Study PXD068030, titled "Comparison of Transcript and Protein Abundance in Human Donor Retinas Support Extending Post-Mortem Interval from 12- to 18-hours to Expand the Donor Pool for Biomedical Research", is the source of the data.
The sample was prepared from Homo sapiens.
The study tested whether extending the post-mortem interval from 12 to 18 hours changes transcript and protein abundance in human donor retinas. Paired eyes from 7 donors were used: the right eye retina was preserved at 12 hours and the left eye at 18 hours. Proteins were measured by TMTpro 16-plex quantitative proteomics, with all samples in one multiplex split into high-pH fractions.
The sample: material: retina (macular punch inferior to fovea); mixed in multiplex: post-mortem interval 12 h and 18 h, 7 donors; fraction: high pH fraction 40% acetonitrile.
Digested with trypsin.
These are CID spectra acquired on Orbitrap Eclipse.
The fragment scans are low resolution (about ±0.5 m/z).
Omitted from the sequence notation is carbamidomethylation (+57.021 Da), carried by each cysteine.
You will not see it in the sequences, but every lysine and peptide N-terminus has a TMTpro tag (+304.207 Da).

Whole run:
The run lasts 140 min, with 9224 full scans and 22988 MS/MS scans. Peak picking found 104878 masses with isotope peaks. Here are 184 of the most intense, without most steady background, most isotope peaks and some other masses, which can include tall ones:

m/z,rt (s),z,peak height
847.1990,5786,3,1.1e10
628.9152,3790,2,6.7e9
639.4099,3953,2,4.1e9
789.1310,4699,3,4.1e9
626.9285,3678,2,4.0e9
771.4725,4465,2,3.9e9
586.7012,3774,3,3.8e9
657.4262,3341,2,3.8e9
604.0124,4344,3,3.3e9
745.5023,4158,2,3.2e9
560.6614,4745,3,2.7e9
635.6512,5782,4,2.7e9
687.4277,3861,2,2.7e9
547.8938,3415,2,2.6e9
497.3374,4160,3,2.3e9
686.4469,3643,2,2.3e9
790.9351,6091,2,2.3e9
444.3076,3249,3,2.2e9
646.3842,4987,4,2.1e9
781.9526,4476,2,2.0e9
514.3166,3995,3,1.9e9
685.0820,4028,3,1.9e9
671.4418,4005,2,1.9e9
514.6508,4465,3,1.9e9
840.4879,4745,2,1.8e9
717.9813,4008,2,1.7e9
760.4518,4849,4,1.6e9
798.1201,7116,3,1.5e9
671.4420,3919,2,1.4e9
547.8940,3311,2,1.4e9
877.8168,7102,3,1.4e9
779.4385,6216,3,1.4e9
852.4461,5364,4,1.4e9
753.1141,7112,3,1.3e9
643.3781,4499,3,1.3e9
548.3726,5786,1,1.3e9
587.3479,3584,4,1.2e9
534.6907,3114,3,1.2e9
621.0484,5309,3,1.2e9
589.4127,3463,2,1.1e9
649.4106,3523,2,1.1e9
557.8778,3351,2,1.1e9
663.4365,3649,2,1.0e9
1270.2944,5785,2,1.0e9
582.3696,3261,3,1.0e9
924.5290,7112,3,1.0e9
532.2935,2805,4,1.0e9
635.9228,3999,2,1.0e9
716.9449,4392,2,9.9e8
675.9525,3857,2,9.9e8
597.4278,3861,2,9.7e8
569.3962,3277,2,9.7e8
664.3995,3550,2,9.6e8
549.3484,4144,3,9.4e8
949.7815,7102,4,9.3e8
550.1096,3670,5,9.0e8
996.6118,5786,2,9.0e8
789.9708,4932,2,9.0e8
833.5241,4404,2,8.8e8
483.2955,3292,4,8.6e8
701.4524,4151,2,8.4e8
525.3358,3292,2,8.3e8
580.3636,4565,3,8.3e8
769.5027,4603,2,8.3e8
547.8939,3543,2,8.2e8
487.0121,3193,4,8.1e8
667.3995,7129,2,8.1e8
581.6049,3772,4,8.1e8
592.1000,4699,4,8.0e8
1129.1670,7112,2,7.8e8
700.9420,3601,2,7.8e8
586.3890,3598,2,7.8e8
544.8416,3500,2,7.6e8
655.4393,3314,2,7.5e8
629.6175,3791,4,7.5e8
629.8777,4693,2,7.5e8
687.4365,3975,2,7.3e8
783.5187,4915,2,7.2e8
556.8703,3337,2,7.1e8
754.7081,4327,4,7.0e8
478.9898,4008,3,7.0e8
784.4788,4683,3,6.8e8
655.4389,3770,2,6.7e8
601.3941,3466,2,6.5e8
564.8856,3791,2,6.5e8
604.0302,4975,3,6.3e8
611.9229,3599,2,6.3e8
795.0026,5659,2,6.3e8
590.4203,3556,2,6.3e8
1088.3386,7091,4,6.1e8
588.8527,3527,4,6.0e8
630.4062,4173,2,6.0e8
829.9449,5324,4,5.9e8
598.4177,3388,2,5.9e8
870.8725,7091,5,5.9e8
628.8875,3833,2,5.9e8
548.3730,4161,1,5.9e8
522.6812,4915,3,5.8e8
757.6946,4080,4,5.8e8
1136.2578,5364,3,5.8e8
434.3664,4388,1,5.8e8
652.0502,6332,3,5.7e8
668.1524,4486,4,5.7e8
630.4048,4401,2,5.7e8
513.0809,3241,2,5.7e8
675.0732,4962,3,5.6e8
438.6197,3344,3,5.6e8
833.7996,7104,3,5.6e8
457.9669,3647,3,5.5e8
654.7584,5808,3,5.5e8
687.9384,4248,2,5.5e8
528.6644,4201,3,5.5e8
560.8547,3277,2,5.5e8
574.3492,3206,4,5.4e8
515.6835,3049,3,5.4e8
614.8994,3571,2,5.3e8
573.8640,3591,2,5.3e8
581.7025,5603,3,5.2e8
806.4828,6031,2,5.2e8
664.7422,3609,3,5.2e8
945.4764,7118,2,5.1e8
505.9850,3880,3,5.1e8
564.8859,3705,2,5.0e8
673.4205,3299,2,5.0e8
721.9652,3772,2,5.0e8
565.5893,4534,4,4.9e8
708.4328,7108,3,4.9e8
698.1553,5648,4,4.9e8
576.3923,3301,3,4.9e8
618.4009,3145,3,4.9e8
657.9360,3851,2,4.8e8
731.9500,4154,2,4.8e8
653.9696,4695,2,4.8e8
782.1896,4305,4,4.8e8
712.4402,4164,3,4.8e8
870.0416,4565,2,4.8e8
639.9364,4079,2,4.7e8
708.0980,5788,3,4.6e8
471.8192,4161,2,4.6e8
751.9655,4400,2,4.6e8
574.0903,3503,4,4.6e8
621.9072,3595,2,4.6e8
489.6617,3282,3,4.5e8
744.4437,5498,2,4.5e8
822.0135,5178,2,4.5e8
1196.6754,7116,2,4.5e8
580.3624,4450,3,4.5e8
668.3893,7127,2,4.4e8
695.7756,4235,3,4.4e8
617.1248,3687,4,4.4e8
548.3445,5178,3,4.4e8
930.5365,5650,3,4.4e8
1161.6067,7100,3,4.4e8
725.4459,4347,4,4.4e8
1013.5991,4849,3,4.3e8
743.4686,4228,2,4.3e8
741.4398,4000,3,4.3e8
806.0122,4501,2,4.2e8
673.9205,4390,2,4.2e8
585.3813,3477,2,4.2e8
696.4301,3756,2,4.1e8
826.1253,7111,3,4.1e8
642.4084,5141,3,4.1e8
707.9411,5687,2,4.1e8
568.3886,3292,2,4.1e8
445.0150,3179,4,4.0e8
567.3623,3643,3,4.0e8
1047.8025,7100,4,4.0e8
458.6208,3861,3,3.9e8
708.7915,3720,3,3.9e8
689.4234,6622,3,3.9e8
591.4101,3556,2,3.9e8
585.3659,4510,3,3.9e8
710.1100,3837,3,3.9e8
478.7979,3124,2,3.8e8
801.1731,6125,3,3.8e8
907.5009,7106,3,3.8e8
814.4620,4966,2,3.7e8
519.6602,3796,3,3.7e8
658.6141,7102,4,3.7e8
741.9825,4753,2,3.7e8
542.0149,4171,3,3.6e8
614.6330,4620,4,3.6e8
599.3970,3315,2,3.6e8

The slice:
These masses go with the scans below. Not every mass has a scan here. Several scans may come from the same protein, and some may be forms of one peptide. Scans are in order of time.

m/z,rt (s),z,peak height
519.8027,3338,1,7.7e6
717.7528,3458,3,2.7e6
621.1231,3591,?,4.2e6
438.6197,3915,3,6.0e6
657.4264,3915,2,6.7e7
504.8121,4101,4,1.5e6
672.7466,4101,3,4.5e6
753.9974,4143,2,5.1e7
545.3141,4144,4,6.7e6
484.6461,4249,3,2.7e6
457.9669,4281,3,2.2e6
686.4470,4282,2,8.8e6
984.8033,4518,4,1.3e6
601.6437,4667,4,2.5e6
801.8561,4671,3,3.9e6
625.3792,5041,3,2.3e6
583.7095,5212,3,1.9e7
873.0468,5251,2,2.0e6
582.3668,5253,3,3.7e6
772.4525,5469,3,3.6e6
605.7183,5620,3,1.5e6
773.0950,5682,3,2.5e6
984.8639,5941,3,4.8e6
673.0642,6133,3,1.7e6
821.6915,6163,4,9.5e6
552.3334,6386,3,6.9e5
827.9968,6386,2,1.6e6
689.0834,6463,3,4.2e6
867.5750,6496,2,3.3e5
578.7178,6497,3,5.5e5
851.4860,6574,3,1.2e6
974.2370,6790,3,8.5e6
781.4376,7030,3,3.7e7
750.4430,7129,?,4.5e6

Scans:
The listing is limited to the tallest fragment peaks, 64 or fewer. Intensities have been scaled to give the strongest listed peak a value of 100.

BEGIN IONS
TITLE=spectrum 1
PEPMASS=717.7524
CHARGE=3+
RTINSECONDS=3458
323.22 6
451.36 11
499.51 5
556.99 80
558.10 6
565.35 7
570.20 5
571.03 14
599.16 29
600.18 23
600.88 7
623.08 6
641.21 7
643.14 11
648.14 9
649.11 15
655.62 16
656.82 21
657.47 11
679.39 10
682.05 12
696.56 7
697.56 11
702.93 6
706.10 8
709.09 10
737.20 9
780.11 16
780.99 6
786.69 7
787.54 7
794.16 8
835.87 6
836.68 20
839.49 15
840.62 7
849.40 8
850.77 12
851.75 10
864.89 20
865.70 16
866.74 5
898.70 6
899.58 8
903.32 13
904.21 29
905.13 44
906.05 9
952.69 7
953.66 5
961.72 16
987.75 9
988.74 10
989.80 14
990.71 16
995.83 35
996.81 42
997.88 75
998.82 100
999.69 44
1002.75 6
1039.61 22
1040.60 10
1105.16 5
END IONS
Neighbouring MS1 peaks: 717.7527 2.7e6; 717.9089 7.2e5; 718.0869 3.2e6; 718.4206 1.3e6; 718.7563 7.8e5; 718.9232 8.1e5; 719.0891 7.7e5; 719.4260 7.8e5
Explained peaks:
| m/z | ion |
|---|---|
| 451.36 | y1 |
| 565.35 | y2 |
| 679.39 | y3 |
| 839.49 | y4 |
| 952.69 | y5 |
| 1039.61 | y6 |
| 850.77 | b2 |
| 997.88 | b3 |
| 499.51 | b3²⁺ |
| 556.99 | b4²⁺ |
| 656.82 | b6²⁺ |
| 737.20 | b7²⁺ |
| 794.16 | b8²⁺ |
| 648.14 | b6-H2O²⁺ |
| 840.62 | y4 iso1 |
| 1040.60 | y6 iso1 |
Proposed peptide: KLFDSICNNK (confident)

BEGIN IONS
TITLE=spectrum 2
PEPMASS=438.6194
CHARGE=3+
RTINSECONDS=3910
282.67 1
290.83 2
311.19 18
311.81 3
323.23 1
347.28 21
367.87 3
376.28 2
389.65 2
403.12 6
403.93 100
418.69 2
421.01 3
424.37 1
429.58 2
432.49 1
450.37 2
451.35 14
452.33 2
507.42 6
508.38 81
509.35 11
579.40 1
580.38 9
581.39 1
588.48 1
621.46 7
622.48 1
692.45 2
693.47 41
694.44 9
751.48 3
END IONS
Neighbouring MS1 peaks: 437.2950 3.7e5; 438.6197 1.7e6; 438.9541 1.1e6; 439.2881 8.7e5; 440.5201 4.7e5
Explained peaks:
| m/z | ion |
|---|---|
| 451.35 | y1 |
| 621.46 | y3 |
| 311.19 | y3²⁺ |
| 367.87 | y4²⁺ |
| 580.38 | b3 |
| 693.47 | b4 |
| 347.28 | b4²⁺ |
| 452.33 | y1 iso1 |
| 581.39 | b3 iso1 |
| 622.48 | y3 iso1 |
| 694.44 | b4 iso1 |
Proposed peptide: GFALGIK (fairly confident)

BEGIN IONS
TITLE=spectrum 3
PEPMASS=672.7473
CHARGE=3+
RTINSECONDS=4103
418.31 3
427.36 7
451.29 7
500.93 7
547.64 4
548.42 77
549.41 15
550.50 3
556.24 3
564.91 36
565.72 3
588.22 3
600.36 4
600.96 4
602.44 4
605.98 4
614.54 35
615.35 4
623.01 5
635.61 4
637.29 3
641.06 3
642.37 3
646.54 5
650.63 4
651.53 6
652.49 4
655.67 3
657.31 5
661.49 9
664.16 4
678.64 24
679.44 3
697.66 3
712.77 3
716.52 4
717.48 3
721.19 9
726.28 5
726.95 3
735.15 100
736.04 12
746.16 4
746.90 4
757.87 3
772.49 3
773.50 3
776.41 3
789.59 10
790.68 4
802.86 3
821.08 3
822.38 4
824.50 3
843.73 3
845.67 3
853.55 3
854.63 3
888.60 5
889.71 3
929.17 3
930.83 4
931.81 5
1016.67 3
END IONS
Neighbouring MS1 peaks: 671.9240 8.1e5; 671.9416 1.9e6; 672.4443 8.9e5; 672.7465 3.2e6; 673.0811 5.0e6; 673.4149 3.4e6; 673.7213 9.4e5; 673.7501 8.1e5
Explained peaks:
| m/z | ion |
|---|---|
| 451.29 | y1 |
| 548.42 | y2 |
| 661.49 | y3 |
| 789.59 | y4 |
| 888.60 | y5 |
| 1016.67 | y6 |
| 418.31 | b1 |
| 602.44 | b3 |
| 716.52 | b4 |
| 853.55 | b5 |
| 564.91 | b7²⁺ |
| 614.54 | b8²⁺ |
| 678.64 | b9²⁺ |
| 735.15 | b10²⁺ |
| 549.41 | y2 iso1 |
| 717.48 | b4 iso1 |
| 790.68 | y4 iso1 |
| 889.71 | y5 iso1 |
Proposed peptide: LLANHFQVQIPK (confident)

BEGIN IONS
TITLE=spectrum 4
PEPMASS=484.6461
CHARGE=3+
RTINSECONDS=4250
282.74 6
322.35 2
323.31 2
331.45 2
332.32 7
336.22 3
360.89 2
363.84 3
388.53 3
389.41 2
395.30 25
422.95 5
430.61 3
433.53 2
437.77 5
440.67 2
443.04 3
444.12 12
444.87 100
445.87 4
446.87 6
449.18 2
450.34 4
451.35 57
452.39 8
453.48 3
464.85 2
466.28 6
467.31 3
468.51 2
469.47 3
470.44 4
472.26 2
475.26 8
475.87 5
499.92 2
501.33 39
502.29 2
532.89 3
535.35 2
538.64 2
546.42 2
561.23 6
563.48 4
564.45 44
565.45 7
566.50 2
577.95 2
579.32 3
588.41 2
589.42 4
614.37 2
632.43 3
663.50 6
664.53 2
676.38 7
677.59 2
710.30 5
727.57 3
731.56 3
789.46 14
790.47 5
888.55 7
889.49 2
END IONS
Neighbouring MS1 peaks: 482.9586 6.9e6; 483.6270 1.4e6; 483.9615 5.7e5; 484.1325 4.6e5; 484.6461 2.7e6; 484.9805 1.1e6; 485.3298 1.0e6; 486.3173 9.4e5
Explained peaks:
| m/z | ion |
|---|---|
| 451.35 | y1 |
| 564.45 | y2 |
| 663.50 | y3 |
| 676.38 | b3 |
| 789.46 | b4 |
| 395.30 | b4²⁺ |
| 888.55 | b5 |
| 444.87 | b5²⁺ |
| 501.33 | b6²⁺ |
| 452.39 | y1 iso1 |
| 565.45 | y2 iso1 |
| 664.53 | y3 iso1 |
| 790.47 | b4 iso1 |
| 889.49 | b5 iso1 |
Proposed peptide: WGQIVLK (tentative); alternatively FHSLVLK (doubtful)
The fragments do not clearly separate these candidates.

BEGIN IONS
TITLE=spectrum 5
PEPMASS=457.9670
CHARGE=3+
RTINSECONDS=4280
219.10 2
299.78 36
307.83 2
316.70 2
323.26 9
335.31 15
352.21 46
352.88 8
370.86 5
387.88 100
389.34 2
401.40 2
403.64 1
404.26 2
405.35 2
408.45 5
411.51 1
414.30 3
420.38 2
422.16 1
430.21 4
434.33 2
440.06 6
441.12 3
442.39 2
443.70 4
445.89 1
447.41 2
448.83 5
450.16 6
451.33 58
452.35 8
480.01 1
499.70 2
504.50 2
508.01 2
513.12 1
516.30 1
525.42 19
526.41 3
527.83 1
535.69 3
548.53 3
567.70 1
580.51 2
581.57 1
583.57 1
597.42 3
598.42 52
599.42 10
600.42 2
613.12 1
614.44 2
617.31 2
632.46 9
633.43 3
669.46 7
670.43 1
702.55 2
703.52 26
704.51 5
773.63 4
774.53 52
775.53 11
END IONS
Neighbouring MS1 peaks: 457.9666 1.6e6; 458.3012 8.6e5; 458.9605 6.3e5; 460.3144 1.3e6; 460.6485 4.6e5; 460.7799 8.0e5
Explained peaks:
| m/z | ion |
|---|---|
| 451.33 | y1 |
| 598.42 | y2 |
| 299.78 | y2²⁺ |
| 669.46 | y3 |
| 335.31 | y3²⁺ |
| 370.86 | y4²⁺ |
| 632.46 | b3 |
| 703.52 | b4 |
| 352.21 | b4²⁺ |
| 774.53 | b5 |
| 387.88 | b5²⁺ |
| 434.33 | y1-NH3 |
| 599.42 | y2 iso1 |
| 633.43 | b3 iso1 |
| 670.43 | y3 iso1 |
| 704.51 | b4 iso1 |
| 775.53 | b5 iso1 |
Proposed peptide: ITLAAFK (fairly confident)

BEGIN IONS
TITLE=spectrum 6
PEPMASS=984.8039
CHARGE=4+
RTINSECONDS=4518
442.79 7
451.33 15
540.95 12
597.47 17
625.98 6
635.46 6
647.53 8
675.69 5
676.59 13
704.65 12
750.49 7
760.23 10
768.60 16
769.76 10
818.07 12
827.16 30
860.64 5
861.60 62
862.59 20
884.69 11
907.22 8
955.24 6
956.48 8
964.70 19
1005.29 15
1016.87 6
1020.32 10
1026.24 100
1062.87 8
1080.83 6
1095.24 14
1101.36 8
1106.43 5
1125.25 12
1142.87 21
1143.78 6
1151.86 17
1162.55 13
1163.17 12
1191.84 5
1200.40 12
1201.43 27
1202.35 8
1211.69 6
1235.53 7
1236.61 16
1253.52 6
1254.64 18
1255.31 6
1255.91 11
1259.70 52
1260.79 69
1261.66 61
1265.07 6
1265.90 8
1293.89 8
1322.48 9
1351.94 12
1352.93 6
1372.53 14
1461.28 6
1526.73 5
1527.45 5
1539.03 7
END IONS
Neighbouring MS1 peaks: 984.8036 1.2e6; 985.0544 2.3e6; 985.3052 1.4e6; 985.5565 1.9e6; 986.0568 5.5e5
Explained peaks:
| m/z | ion |
|---|---|
| 451.33 | y1 |
| 635.46 | y3 |
| 861.60 | y5 |
| 1293.89 | y6 |
| 647.53 | y6²⁺ |
| 704.65 | y7²⁺ |
| 768.60 | y8²⁺ |
| 1005.29 | y12²⁺ |
| 1062.87 | y13²⁺ |
| 1200.40 | y15²⁺ |
| 1372.53 | y18²⁺ |
| 1526.73 | y21²⁺ |
| 1162.55 | y22³⁺ |
| 884.69 | b2 |
| 442.79 | b2²⁺ |
| 1080.83 | b4 |
| 540.95 | b4²⁺ |
| 597.47 | b5²⁺ |
| 625.98 | b6²⁺ |
| 1351.94 | b7 |
| 676.59 | b7²⁺ |
| 827.16 | b9²⁺ |
| 907.22 | b10²⁺ |
| 1095.24 | b13²⁺ |
| 1151.86 | b14²⁺ |
| 1201.43 | b15²⁺ |
| 1265.07 | b16²⁺ |
| 1322.48 | b17²⁺ |
| 1026.24 | b18³⁺ |
| 1101.36 | b20³⁺ |
| 1125.25 | b21³⁺ |
| 818.07 | y9²⁺ or b9-H2O²⁺ |
| 964.70 | b11²⁺ or b3-NH3 |
| 1142.87 | y14²⁺ or b14-H2O²⁺ |
| 862.59 | y5 iso1 |
| 1352.93 | b7 iso1 |
Proposed peptide: FKPVIGTWDCDTCLVQNKPEAIK (confident)

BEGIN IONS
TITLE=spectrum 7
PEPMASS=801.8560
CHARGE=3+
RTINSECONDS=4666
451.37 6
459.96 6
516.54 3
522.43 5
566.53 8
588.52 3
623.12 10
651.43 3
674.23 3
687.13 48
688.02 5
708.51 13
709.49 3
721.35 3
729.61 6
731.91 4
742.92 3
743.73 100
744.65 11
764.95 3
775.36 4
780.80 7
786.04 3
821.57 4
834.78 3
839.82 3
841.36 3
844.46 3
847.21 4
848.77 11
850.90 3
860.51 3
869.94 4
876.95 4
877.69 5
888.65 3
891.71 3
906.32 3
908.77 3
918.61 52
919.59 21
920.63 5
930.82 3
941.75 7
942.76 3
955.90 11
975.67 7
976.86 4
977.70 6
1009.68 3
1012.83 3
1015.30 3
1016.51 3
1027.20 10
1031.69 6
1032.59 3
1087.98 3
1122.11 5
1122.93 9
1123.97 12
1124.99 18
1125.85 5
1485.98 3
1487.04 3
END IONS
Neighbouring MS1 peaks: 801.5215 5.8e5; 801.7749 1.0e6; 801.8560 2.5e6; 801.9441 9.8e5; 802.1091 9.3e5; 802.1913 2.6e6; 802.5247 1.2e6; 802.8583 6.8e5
Explained peaks:
| m/z | ion |
|---|---|
| 451.37 | y1 |
| 522.43 | y2 |
| 651.43 | y3 |
| 708.51 | y4 |
| 821.57 | y5 |
| 918.61 | y6 |
| 1031.69 | y7 |
| 516.54 | y7²⁺ |
| 566.53 | b5²⁺ |
| 623.12 | b6²⁺ |
| 687.13 | b7²⁺ |
| 1485.98 | b8 |
| 743.73 | b8²⁺ |
| 848.77 | b10²⁺ |
| 941.75 | b12²⁺ |
| 888.65 | b3-NH3 |
| 709.49 | y4 iso1 |
| 919.59 | y6 iso1 |
| 1032.59 | y7 iso1 |
| 1487.04 | b8 iso1 |
Proposed peptide: AKPLLLQLPIGEAK (confident)

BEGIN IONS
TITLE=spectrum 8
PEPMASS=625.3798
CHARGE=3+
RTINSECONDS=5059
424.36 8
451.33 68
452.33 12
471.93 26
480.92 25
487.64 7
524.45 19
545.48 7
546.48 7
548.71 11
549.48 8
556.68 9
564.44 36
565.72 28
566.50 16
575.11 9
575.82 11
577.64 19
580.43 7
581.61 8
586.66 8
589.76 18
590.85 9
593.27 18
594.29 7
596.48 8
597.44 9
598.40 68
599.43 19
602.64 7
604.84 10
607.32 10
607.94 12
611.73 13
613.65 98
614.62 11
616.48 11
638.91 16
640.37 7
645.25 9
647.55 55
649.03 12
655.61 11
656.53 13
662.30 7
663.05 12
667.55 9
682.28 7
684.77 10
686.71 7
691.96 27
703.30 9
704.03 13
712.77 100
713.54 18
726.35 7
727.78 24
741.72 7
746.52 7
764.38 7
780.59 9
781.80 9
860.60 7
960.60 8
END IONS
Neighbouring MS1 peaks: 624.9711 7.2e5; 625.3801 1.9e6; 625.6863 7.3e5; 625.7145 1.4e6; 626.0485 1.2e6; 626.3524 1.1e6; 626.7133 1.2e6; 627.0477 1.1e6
Explained peaks:
| m/z | ion |
|---|---|
| 451.33 | y1 |
| 598.40 | y2 |
| 726.35 | y3 |
| 746.52 | b4 |
| 424.36 | b5²⁺ |
| 960.60 | b6 |
| 480.92 | b6²⁺ |
| 524.45 | b7²⁺ |
| 575.11 | b8²⁺ |
| 638.91 | b9²⁺ |
| 712.77 | b10²⁺ |
| 580.43 | y2-H2O |
| 452.33 | y1 iso1 |
| 599.43 | y2 iso1 |
Proposed peptide: SLLQTLSTQFK (confident)

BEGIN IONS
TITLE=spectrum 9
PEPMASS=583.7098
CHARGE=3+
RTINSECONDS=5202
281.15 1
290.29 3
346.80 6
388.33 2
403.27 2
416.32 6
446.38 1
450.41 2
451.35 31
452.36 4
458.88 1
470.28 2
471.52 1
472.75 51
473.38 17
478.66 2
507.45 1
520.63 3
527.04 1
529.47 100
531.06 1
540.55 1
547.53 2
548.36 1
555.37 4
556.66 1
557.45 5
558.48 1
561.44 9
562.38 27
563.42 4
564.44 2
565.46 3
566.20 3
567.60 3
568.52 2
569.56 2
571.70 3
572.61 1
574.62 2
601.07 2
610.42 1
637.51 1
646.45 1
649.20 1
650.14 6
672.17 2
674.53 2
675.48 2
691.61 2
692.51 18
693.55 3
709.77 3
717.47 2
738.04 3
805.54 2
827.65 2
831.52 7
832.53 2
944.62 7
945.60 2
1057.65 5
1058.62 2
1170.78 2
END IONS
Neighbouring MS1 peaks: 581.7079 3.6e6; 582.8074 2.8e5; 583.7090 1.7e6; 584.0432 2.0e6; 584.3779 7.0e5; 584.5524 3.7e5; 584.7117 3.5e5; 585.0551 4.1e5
Explained peaks:
| m/z | ion |
|---|---|
| 451.35 | y1 |
| 290.29 | y2²⁺ |
| 692.51 | y3 |
| 346.80 | y3²⁺ |
| 805.54 | y4 |
| 403.27 | y4²⁺ |
| 831.52 | b5 |
| 416.32 | b5²⁺ |
| 944.62 | b6 |
| 472.75 | b6²⁺ |
| 1057.65 | b7 |
| 529.47 | b7²⁺ |
| 1170.78 | b8 |
| 650.14 | b9²⁺ |
| 561.44 | y2-H2O |
| 562.38 | y2-NH3 |
| 675.48 | y3-NH3 |
| 452.36 | y1 iso1 |
| 563.42 | y2-NH3 iso1 |
| 693.55 | y3 iso1 |
| 832.53 | b5 iso1 |
| 945.60 | b6 iso1 |
| 1058.62 | b7 iso1 |
Proposed peptide: LEVANLLLQK (confident)

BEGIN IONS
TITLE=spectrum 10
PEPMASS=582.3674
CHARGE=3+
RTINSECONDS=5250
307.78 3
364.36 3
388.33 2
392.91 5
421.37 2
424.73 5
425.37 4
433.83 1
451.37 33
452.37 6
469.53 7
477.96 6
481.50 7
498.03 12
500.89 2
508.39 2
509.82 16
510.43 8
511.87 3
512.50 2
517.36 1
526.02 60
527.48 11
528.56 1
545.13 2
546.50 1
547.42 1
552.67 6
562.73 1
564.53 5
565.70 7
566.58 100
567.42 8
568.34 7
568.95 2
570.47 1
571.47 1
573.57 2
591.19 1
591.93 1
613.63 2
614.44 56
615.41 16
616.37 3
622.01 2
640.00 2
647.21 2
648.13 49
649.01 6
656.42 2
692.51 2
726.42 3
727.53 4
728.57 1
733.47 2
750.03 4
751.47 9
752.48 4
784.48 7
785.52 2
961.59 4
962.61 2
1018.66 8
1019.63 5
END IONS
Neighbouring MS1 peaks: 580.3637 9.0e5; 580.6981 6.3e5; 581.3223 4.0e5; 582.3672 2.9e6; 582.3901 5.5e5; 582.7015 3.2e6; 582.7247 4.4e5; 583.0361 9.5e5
Explained peaks:
| m/z | ion |
|---|---|
| 451.37 | y1 |
| 614.44 | y2 |
| 307.78 | y2²⁺ |
| 727.53 | y3 |
| 364.36 | y3²⁺ |
| 784.48 | y4 |
| 392.91 | y4²⁺ |
| 498.03 | y6²⁺ |
| 751.47 | b4 |
| 961.59 | b6 |
| 481.50 | b6²⁺ |
| 1018.66 | b7 |
| 509.82 | b7²⁺ |
| 566.58 | b8²⁺ |
| 648.13 | b9²⁺ |
| 452.37 | y1 iso1 |
| 615.41 | y2 iso1 |
| 728.57 | y3 iso1 |
| 752.48 | b4 iso1 |
| 785.52 | y4 iso1 |
| 962.61 | b6 iso1 |
| 1019.63 | b7 iso1 |
Proposed peptide: LVSFPIGIYK (confident)

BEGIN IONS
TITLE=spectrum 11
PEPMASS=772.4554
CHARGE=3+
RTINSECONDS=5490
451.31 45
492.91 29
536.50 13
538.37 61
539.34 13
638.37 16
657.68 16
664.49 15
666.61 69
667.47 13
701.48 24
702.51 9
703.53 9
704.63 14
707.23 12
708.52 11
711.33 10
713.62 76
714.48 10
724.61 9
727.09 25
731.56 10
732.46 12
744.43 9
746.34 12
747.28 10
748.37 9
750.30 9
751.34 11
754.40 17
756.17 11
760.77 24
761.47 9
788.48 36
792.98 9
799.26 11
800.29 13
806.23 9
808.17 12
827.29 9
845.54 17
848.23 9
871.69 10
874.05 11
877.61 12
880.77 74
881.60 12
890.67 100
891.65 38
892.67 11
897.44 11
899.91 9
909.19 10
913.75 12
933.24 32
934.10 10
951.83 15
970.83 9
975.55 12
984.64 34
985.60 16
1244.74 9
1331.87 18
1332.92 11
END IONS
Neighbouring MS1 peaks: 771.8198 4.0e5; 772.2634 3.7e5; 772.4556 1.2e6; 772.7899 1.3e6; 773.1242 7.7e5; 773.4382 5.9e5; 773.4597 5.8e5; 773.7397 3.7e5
Explained peaks:
| m/z | ion |
|---|---|
| 451.31 | y1 |
| 538.37 | y2 |
| 701.48 | y3 |
| 788.48 | y4 |
| 984.64 | y6 |
| 492.91 | y6²⁺ |
| 536.50 | y7²⁺ |
| 713.62 | y10²⁺ |
| 664.49 | b3 |
| 890.67 | b5 |
| 1244.74 | b8 |
| 1331.87 | b9 |
| 666.61 | b9²⁺ |
| 808.17 | b12²⁺ |
| 933.24 | b14²⁺ |
| 880.77 | b13-H2O²⁺ |
| 539.34 | y2 iso1 |
| 702.51 | y3 iso1 |
| 891.65 | b5 iso1 |
| 985.60 | y6 iso1 |
| 1332.92 | b9 iso1 |
Proposed peptide: LFVLLPEQSPVSYSK (confident)

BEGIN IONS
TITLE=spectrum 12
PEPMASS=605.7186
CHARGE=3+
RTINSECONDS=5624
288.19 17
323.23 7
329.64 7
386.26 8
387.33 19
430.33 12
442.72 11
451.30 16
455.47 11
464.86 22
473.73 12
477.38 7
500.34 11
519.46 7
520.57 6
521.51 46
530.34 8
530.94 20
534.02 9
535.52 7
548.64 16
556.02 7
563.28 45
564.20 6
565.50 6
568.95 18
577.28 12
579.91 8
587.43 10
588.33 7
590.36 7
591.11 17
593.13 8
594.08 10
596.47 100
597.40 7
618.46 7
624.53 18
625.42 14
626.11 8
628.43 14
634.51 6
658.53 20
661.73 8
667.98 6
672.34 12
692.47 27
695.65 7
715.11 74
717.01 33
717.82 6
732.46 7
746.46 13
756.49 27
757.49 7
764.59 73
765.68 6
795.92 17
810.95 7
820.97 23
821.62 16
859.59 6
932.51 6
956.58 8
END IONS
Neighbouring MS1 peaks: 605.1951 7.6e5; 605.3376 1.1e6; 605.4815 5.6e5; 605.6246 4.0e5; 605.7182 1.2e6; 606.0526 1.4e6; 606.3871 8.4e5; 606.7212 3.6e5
Explained peaks:
| m/z | ion |
|---|---|
| 288.19 | y2 |
| 387.33 | y3 |
| 500.34 | y4 |
| 628.43 | y5 |
| 756.49 | y6 |
| 956.58 | y8 |
| 535.52 | y9²⁺ |
| 519.46 | b2 |
| 618.46 | b3 |
| 746.46 | b4 |
| 859.59 | b5 |
| 473.73 | b6²⁺ |
| 530.34 | b7²⁺ |
| 658.53 | b9²⁺ |
| 715.11 | b10²⁺ |
| 764.59 | b11²⁺ |
| 820.97 | b12²⁺ |
| 464.86 | b6-H2O²⁺ |
| 521.51 | b7-H2O²⁺ |
| 757.49 | y6 iso1 |
Proposed peptide: TLVQLSLQQLVLR (fairly confident)

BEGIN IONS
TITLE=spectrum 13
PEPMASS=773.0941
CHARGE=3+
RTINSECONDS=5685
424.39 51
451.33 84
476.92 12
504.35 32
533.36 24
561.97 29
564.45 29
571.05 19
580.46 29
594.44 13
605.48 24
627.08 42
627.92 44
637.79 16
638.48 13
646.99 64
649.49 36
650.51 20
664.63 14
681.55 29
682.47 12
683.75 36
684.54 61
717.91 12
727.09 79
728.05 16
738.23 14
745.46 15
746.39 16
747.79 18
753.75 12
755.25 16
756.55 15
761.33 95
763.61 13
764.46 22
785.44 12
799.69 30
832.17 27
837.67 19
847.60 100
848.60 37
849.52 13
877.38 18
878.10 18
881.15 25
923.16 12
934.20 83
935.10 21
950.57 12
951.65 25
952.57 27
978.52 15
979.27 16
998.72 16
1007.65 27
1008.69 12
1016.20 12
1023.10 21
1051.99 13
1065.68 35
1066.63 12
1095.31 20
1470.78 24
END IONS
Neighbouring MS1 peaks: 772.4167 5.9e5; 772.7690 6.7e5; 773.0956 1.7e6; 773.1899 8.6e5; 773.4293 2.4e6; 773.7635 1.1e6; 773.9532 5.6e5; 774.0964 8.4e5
Explained peaks:
| m/z | ion |
|---|---|
| 451.33 | y1 |
| 564.45 | y2 |
| 847.60 | y4 |
| 424.39 | y4²⁺ |
| 1007.65 | y5 |
| 504.35 | y5²⁺ |
| 627.08 | y8²⁺ |
| 683.75 | y9²⁺ |
| 952.57 | b5 |
| 1065.68 | b6 |
| 561.97 | b7²⁺ |
| 605.48 | b8²⁺ |
| 1470.78 | b10 |
| 934.20 | b13²⁺ |
| 646.99 | b9-H2O²⁺ |
| 727.09 | b10-H2O²⁺ |
| 848.60 | y4 iso1 |
| 1008.69 | y5 iso1 |
| 1066.63 | b6 iso1 |
Proposed peptide: WYNLAIGSTCPWLK (confident)

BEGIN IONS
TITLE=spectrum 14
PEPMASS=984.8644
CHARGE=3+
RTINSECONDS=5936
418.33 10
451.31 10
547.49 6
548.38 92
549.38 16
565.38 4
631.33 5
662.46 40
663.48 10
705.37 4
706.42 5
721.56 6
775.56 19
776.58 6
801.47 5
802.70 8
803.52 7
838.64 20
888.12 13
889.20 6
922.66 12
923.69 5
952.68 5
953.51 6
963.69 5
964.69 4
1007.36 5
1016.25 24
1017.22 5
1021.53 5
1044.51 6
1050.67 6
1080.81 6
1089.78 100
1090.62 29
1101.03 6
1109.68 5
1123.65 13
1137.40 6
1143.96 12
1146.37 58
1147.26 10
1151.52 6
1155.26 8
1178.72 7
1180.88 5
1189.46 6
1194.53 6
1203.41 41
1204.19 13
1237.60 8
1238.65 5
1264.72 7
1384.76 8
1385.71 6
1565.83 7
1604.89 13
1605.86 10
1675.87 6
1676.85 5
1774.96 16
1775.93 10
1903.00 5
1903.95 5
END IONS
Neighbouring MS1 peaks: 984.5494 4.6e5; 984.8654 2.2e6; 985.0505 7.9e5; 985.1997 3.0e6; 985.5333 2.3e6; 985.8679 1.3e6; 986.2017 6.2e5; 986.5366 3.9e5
Explained peaks:
| m/z | ion |
|---|---|
| 451.31 | y1 |
| 548.38 | y2 |
| 662.46 | y3 |
| 775.56 | y4 |
| 922.66 | y5 |
| 1050.67 | y6 |
| 1178.72 | y7 |
| 418.33 | b1 |
| 565.38 | b2 |
| 1109.68 | b8 |
| 1237.60 | b9 |
| 1384.76 | b10 |
| 721.56 | b11²⁺ |
| 1604.89 | b12 |
| 1675.87 | b13 |
| 838.64 | b13²⁺ |
| 1774.96 | b14 |
| 888.12 | b14²⁺ |
| 1903.00 | b15 |
| 1016.25 | b16²⁺ |
| 1089.78 | b17²⁺ |
| 1146.37 | b18²⁺ |
| 1203.41 | b19²⁺ |
| 547.49 | b2-H2O |
| 1080.81 | b17-H2O²⁺ |
| 549.38 | y2 iso1 |
| 663.48 | y3 iso1 |
| 776.58 | y4 iso1 |
| 923.69 | y5 iso1 |
| 1238.65 | b9 iso1 |
| 1385.71 | b10 iso1 |
| 1605.86 | b12 iso1 |
| 1676.85 | b13 iso1 |
| 1775.93 | b14 iso1 |
| 1903.95 | b15 iso1 |
Proposed peptide: IFSGPSSEQFGYAVQQFINPK (confident)

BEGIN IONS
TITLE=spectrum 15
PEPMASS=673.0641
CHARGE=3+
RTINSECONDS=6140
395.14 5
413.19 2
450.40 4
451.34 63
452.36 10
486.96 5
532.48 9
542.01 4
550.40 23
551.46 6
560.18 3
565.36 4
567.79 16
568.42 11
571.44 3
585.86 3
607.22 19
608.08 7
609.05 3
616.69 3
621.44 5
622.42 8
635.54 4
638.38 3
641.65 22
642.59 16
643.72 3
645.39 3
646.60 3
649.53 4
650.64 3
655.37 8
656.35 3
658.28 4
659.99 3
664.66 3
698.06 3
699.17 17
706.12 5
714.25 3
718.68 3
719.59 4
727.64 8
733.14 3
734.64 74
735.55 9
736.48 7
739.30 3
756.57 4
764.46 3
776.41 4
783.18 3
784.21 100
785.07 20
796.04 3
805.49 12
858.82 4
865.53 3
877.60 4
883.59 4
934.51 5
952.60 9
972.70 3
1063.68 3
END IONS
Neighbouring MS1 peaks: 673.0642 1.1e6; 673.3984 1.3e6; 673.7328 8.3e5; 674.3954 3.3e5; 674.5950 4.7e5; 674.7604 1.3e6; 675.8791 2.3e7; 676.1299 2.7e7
Explained peaks:
| m/z | ion |
|---|---|
| 451.34 | y1 |
| 550.40 | y2 |
| 621.44 | y3 |
| 883.59 | y5 |
| 764.46 | b4 |
| 877.60 | b5 |
| 1063.68 | b6 |
| 567.79 | b7²⁺ |
| 641.65 | b8²⁺ |
| 699.17 | b9²⁺ |
| 734.64 | b10²⁺ |
| 784.21 | b11²⁺ |
| 865.53 | y5-H2O |
| 532.48 | b6²⁺ or y2-H2O |
| 452.36 | y1 iso1 |
| 551.46 | y2 iso1 |
Proposed peptide: AFIQLWAFDAVK (confident)

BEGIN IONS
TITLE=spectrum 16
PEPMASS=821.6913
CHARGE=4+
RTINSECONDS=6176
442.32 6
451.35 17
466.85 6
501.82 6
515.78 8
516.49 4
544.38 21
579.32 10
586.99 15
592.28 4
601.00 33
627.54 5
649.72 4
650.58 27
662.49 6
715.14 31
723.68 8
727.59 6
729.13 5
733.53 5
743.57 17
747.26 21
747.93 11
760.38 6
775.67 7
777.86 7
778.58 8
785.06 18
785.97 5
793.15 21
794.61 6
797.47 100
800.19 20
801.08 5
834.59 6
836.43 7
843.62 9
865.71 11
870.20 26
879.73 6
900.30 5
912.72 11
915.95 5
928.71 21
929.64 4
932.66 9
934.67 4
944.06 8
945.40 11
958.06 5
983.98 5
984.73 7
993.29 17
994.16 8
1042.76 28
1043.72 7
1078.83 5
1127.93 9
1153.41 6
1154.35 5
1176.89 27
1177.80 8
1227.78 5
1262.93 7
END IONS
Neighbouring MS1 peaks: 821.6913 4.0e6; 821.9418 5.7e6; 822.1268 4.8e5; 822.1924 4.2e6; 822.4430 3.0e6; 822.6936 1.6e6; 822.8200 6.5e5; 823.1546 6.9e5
Explained peaks:
| m/z | ion |
|---|---|
| 451.35 | y1 |
| 579.32 | y2 |
| 760.38 | y3 |
| 932.66 | y5 |
| 843.62 | y12²⁺ |
| 928.71 | y14²⁺ |
| 993.29 | y15²⁺ |
| 1042.76 | y16²⁺ |
| 1127.93 | y18²⁺ |
| 442.32 | b5²⁺ |
| 515.78 | b6²⁺ |
| 544.38 | b7²⁺ |
| 601.00 | b8²⁺ |
| 650.58 | b9²⁺ |
| 715.14 | b10²⁺ |
| 743.57 | b11²⁺ |
| 800.19 | b12²⁺ |
| 865.71 | b13²⁺ |
| 747.26 | b18³⁺ |
| 1176.89 | b19²⁺ |
| 785.06 | b19³⁺ |
| 1262.93 | b21²⁺ |
| 945.40 | b23³⁺ |
| 733.53 | y4-H3PO4 |
| 729.13 | y11-H3PO4²⁺ |
| 794.61 | y12-H3PO4²⁺ |
| 879.73 | y14-H3PO4²⁺ |
| 944.06 | y15-H3PO4²⁺ |
| 1078.83 | y18-H3PO4²⁺ |
| 912.72 | b23-H3PO4³⁺ |
| 797.47 | precursor-H3PO4⁴⁺ |
Proposed peptide: VIHDNFGIVEGLMTTVHAITAT[+79.9663]QK (fairly confident); alternatively VIHDNFGIVEGLMTTVHAIT[+79.9663]ATQK (doubtful)
The site of the modification is ambiguous.

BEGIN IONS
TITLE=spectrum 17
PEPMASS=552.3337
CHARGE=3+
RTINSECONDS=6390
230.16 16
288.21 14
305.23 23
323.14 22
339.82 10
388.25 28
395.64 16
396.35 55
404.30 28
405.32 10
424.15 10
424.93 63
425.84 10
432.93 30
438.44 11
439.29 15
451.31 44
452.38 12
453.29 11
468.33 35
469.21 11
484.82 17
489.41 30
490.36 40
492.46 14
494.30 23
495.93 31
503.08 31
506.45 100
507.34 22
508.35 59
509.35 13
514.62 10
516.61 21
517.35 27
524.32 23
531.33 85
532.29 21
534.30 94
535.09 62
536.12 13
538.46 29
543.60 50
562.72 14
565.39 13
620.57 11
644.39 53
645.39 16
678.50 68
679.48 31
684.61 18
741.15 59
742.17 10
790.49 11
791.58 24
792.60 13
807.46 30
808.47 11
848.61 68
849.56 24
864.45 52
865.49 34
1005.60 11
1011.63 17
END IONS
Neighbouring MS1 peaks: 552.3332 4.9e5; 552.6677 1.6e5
Explained peaks:
| m/z | ion |
|---|---|
| 288.21 | y2 |
| 531.33 | y4 |
| 644.39 | y5 |
| 807.46 | y6 |
| 404.30 | y6²⁺ |
| 864.45 | y7 |
| 432.93 | y7²⁺ |
| 489.41 | y8²⁺ |
| 565.39 | b2 |
| 678.50 | b3 |
| 791.58 | b4 |
| 848.61 | b5 |
| 424.93 | b5²⁺ |
| 1011.63 | b6 |
| 506.45 | b6²⁺ |
| 620.57 | b8²⁺ |
| 684.61 | b9²⁺ |
| 741.15 | b10²⁺ |
| 532.29 | y4 iso1 |
| 645.39 | y5 iso1 |
| 679.48 | b3 iso1 |
| 792.60 | b4 iso1 |
| 808.47 | y6 iso1 |
| 849.56 | b5 iso1 |
| 865.49 | y7 iso1 |
Proposed peptide: FILLGYLDQLR (confident)

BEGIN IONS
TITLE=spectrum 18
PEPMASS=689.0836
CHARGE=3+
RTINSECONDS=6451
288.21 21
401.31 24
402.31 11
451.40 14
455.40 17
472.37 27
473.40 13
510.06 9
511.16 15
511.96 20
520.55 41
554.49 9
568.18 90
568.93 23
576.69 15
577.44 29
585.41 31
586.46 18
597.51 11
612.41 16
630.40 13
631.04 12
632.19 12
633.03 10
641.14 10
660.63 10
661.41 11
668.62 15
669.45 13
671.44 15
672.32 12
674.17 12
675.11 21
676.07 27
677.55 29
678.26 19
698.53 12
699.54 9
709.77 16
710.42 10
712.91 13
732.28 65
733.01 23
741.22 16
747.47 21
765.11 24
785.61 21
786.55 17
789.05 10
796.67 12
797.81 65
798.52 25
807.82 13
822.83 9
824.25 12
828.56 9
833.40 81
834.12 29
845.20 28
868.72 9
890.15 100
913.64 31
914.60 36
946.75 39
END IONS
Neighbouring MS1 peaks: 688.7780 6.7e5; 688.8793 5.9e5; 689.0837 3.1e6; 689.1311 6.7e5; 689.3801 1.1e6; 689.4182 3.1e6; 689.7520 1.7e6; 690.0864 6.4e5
Explained peaks:
| m/z | ion |
|---|---|
| 288.21 | y2 |
| 401.31 | y3 |
| 472.37 | y4 |
| 585.41 | y5 |
| 698.53 | y6 |
| 785.61 | y7 |
| 913.64 | y8 |
| 520.55 | b7²⁺ |
| 641.14 | b9²⁺ |
| 741.22 | b11²⁺ |
| 797.81 | b12²⁺ |
| 833.40 | b13²⁺ |
Proposed peptide: AVVYSNTIQSIIAIIR (confident)

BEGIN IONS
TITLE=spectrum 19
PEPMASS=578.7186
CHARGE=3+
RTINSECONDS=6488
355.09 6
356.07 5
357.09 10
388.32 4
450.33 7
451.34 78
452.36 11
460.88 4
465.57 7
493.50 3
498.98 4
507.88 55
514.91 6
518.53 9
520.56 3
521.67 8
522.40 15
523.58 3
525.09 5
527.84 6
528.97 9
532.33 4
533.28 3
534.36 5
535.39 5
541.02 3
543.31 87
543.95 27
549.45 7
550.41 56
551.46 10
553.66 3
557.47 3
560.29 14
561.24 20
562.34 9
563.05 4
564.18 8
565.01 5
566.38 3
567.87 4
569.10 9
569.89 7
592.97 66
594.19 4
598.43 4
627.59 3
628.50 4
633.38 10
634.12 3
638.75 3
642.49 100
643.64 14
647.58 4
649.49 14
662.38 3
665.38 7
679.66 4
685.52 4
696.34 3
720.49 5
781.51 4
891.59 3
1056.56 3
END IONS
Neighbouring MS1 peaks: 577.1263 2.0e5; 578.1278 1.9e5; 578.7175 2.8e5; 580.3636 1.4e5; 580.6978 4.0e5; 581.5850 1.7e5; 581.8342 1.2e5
Explained peaks:
| m/z | ion |
|---|---|
| 451.34 | y1 |
| 550.41 | y2 |
| 649.49 | y3 |
| 720.49 | y4 |
| 507.88 | b6²⁺ |
| 543.31 | b7²⁺ |
| 592.97 | b8²⁺ |
| 642.49 | b9²⁺ |
| 633.38 | b9-H2O²⁺ |
| 452.36 | y1 iso1 |
| 551.46 | y2 iso1 |
Proposed peptide: LEQLLLAVVK (confident)

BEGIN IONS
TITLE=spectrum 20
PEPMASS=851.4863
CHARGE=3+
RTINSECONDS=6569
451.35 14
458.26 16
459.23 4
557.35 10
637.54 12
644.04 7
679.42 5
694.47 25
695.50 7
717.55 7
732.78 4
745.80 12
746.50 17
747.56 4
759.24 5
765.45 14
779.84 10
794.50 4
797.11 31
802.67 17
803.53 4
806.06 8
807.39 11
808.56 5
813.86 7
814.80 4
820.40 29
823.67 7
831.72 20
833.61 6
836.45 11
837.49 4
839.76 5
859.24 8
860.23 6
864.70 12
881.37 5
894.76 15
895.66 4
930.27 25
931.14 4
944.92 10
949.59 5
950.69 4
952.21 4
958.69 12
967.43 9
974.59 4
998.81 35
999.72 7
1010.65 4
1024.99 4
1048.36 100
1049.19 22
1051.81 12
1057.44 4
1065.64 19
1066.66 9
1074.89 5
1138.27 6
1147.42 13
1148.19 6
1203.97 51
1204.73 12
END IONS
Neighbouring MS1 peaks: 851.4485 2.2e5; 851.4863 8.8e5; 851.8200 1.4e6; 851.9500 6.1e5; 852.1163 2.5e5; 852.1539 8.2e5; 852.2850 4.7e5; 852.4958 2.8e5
Explained peaks:
| m/z | ion |
|---|---|
| 458.26 | y4 |
| 557.35 | y5 |
| 694.47 | y6 |
| 765.45 | y7 |
| 836.45 | y8 |
| 949.59 | y9 |
| 746.50 | b4 |
| 717.55 | b11²⁺ |
| 745.80 | b12²⁺ |
| 802.67 | b13²⁺ |
| 859.24 | b14²⁺ |
| 894.76 | b15²⁺ |
| 930.27 | b16²⁺ |
| 998.81 | b17²⁺ |
| 1048.36 | b18²⁺ |
| 1147.42 | b20²⁺ |
| 1203.97 | b21²⁺ |
| 1051.81 | y21-H2O²⁺ |
| 459.23 | y4 iso1 |
| 695.50 | y6 iso1 |
| 747.56 | b4 iso1 |
| 837.49 | y8 iso1 |
Proposed peptide: QVDVPTLTGAFGILAAHVPTLQ (confident)

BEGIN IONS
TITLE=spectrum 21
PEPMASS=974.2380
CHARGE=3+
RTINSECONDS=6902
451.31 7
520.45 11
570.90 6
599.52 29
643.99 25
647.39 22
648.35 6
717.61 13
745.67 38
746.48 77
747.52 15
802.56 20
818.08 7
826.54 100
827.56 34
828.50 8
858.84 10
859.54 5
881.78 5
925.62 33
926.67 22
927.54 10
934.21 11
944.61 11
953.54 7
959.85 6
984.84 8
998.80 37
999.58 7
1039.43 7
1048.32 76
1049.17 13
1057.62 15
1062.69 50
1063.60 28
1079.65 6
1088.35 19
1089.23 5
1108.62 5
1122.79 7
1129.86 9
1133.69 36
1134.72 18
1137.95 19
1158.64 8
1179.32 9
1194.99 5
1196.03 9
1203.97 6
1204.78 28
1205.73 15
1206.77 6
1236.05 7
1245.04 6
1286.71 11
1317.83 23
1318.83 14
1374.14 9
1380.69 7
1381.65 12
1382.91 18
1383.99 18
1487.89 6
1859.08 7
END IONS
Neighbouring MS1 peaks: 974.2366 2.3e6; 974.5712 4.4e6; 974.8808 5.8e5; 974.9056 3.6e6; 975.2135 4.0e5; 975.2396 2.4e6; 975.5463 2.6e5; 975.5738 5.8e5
Relative to scan 20, this peptide measures about 368.26 Da heavier. The peaks in common include scan 20's b4, b11²⁺, b12²⁺, b13²⁺, b14²⁺, b17²⁺, b18²⁺ and b21²⁺. Shifted by that mass: scan 20's y4 to 826.54 (y7 here), y5 to 925.62 (y8 here), y6 to 1062.69 (y9 here), y7 to 1133.69 (y10 here), y8 to 1204.78 (y11 here).
Explained peaks:
| m/z | ion |
|---|---|
| 826.54 | y7 |
| 925.62 | y8 |
| 1062.69 | y9 |
| 1133.69 | y10 |
| 1204.78 | y11 |
| 1317.83 | y12 |
| 1487.89 | y14 |
| 818.08 | y15²⁺ |
| 1088.35 | y21²⁺ |
| 1137.95 | y22²⁺ |
| 1245.04 | y24²⁺ |
| 647.39 | b3 |
| 746.48 | b4 |
| 944.61 | b6 |
| 1057.62 | b7 |
| 1158.64 | b8 |
| 1286.71 | b10 |
| 643.99 | b10²⁺ |
| 717.61 | b11²⁺ |
| 745.67 | b12²⁺ |
| 802.56 | b13²⁺ |
| 858.84 | b14²⁺ |
| 1859.08 | b16 |
| 998.80 | b17²⁺ |
| 1048.32 | b18²⁺ |
| 1203.97 | b21²⁺ |
| 1374.14 | b24²⁺ |
| 648.35 | b3 iso1 |
| 747.52 | b4 iso1 |
| 827.56 | y7 iso1 |
| 926.67 | y8 iso1 |
| 1063.60 | y9 iso1 |
| 1134.72 | y10 iso1 |
| 1205.73 | y11 iso1 |
| 1318.83 | y12 iso1 |
Proposed peptide: QVDVPTLTGAFGILAAHVPTLQVLR (confident)

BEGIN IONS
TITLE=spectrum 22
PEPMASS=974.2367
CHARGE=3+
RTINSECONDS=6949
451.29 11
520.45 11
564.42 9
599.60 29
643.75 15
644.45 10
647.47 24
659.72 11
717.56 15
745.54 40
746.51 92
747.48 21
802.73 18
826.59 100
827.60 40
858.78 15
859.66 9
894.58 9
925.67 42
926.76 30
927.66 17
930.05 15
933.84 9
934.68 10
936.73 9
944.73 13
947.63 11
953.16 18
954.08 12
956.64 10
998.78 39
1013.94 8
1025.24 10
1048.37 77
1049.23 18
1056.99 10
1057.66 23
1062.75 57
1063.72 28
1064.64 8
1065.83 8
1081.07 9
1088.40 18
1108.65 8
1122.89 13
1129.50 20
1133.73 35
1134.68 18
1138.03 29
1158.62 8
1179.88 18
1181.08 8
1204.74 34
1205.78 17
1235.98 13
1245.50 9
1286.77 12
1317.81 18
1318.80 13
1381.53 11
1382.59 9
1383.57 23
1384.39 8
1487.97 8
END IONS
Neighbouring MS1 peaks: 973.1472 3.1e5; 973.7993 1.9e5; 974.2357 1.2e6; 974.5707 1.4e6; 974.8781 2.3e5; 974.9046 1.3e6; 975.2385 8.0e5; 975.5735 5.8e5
The same precursor as scan 21. Recurring here: scan 21's y7, y8, y9, y10, y11, y14, y21²⁺ and y22²⁺.
Explained peaks:
| m/z | ion |
|---|---|
| 826.59 | y7 |
| 925.67 | y8 |
| 1062.75 | y9 |
| 1133.73 | y10 |
| 1204.74 | y11 |
| 659.72 | y12²⁺ |
| 1487.97 | y14 |
| 1088.40 | y21²⁺ |
| 1138.03 | y22²⁺ |
| 647.47 | b3 |
| 746.51 | b4 |
| 944.73 | b6 |
| 1057.66 | b7 |
| 1158.62 | b8 |
| 1286.77 | b10 |
| 802.73 | b13²⁺ |
| 894.58 | b15²⁺ |
| 930.05 | b16²⁺ |
| 998.78 | b17²⁺ |
| 1048.37 | b18²⁺ |
| 747.48 | b4 iso1 |
| 827.60 | y7 iso1 |
| 926.76 | y8 iso1 |
| 1063.72 | y9 iso1 |
| 1134.68 | y10 iso1 |
| 1205.78 | y11 iso1 |
Proposed peptide: QVDVPTLTGAFGILAAHVPTLQVLR (confident)

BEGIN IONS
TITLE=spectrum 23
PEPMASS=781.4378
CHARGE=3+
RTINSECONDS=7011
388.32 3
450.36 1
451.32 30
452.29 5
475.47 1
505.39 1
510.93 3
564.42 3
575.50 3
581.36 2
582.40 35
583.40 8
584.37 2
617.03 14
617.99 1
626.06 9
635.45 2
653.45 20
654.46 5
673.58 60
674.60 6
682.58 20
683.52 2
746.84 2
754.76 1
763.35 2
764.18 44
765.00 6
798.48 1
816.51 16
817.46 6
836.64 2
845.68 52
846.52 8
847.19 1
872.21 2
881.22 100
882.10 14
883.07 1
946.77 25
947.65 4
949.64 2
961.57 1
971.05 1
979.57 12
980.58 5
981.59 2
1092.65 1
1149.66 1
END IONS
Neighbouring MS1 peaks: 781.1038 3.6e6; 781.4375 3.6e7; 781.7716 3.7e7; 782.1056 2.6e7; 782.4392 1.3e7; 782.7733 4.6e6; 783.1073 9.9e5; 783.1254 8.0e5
Explained peaks:
| m/z | ion |
|---|---|
| 451.32 | y1 |
| 582.40 | y2 |
| 653.45 | y3 |
| 816.51 | y4 |
| 979.57 | y5 |
| 505.39 | b2 |
| 949.64 | b6 |
| 510.93 | b7²⁺ |
| 1149.66 | b8 |
| 575.50 | b8²⁺ |
| 626.06 | b9²⁺ |
| 682.58 | b10²⁺ |
| 764.18 | b11²⁺ |
| 845.68 | b12²⁺ |
| 881.22 | b13²⁺ |
| 946.77 | b14²⁺ |
| 564.42 | y2-H2O |
| 635.45 | y3-H2O |
| 617.03 | b9-H2O²⁺ |
| 872.21 | b13-H2O²⁺ |
| 673.58 | b10-H2O²⁺ or b4 |
| 452.29 | y1 iso1 |
| 583.40 | y2 iso1 |
| 654.46 | y3 iso1 |
| 817.46 | y4 iso1 |
| 980.58 | y5 iso1 |
Proposed peptide: SIPAYLAETLYYAMK (confident)

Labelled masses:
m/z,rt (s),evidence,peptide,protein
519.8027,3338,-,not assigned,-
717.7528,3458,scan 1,KLFDSICNNK,GNAI1 (or a close relative)
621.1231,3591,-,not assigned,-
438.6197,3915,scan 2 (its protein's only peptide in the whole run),GFALGIK,TXNRD2 (rests on one peptide)
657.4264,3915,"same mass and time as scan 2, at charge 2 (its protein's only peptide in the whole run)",GFALGIK,TXNRD2 (rests on one peptide)
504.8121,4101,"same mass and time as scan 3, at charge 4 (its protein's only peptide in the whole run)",LLANHFQVQIPK,AGO4 (rests on one peptide)
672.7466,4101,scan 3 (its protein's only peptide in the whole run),LLANHFQVQIPK,AGO4 (rests on one peptide)
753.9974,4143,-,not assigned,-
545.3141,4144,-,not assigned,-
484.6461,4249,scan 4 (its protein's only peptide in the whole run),WGQIVLK (only a guess),"RNPEP, if the peptide is right (rests on one peptide)"
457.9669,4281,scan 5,ITLAAFK,USP47 (or a close relative)
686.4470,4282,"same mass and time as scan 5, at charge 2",ITLAAFK,USP47 (or a close relative)
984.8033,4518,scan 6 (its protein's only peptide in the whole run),FKPVIGTWDCDTCLVQNKPEAIK,NUP153 (rests on one peptide)
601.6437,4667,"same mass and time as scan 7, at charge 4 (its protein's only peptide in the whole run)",AKPLLLQLPIGEAK,GFM2 (rests on one peptide)
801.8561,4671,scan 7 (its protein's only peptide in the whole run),AKPLLLQLPIGEAK,GFM2 (rests on one peptide)
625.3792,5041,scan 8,SLLQTLSTQFK,MYBBP1A
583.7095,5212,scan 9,LEVANLLLQK,ANK3
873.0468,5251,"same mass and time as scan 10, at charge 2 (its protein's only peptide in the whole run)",LVSFPIGIYK,LRRC20 (rests on one peptide)
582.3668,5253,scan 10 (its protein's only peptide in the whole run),LVSFPIGIYK,LRRC20 (rests on one peptide)
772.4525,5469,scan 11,LFVLLPEQSPVSYSK,USP47
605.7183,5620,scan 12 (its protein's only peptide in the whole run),TLVQLSLQQLVLR,ERMP1 (rests on one peptide)
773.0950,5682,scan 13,WYNLAIGSTCPWLK,AMBP
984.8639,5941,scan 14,IFSGPSSEQFGYAVQQFINPK,ITGA2
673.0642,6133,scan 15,AFIQLWAFDAVK,AMBP
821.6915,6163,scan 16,VIHDNFGIVEGLMTTVHAITAT[+79.9663]QK (site uncertain),GAPDH
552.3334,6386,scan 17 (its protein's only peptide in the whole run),FILLGYLDQLR,DNAJC16 (rests on one peptide)
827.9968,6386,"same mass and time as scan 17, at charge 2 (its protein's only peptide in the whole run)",FILLGYLDQLR,DNAJC16 (rests on one peptide)
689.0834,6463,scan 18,AVVYSNTIQSIIAIIR,GNAI1
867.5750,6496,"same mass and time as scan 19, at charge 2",LEQLLLAVVK,ANXA5
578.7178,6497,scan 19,LEQLLLAVVK,ANXA5
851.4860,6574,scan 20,QVDVPTLTGAFGILAAHVPTLQ,ATP5F1D
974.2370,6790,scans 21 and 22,QVDVPTLTGAFGILAAHVPTLQVLR,ATP5F1D
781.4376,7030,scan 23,SIPAYLAETLYYAMK,ANXA5
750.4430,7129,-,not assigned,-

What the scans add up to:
- Scans 1 and 18: 2 peptides of Guanine nucleotide-binding protein G(i) subunit alpha-1 (GNAI1, P63096). These scans cover residues 71-86 and 248-257 of its 354 residues. 1 of the peptides could also come from a close relative.
- Scans 5 and 11: 2 peptides of Ubiquitin carboxyl-terminal hydrolase 47 (USP47, Q96K76). These scans cover residues 824-838 and 1060-1066 of its 1375 residues. 1 of the peptides could also come from a close relative.
- Scans 13 and 15: 2 peptides of Protein AMBP (AMBP, P02760). These scans cover residues 44-57 and 298-309 of its 352 residues.
- Scans 19 and 23: 2 peptides of Annexin A5 (ANXA5, P08758). These scans cover residues 233-242 and 246-260 of its 320 residues.
- Scans 20, 21 and 22: 2 peptides of ATP synthase F(1) complex subunit delta, mitochondrial (ATP5F1D, P30049). These scans cover residues 57-81 of its 168 residues.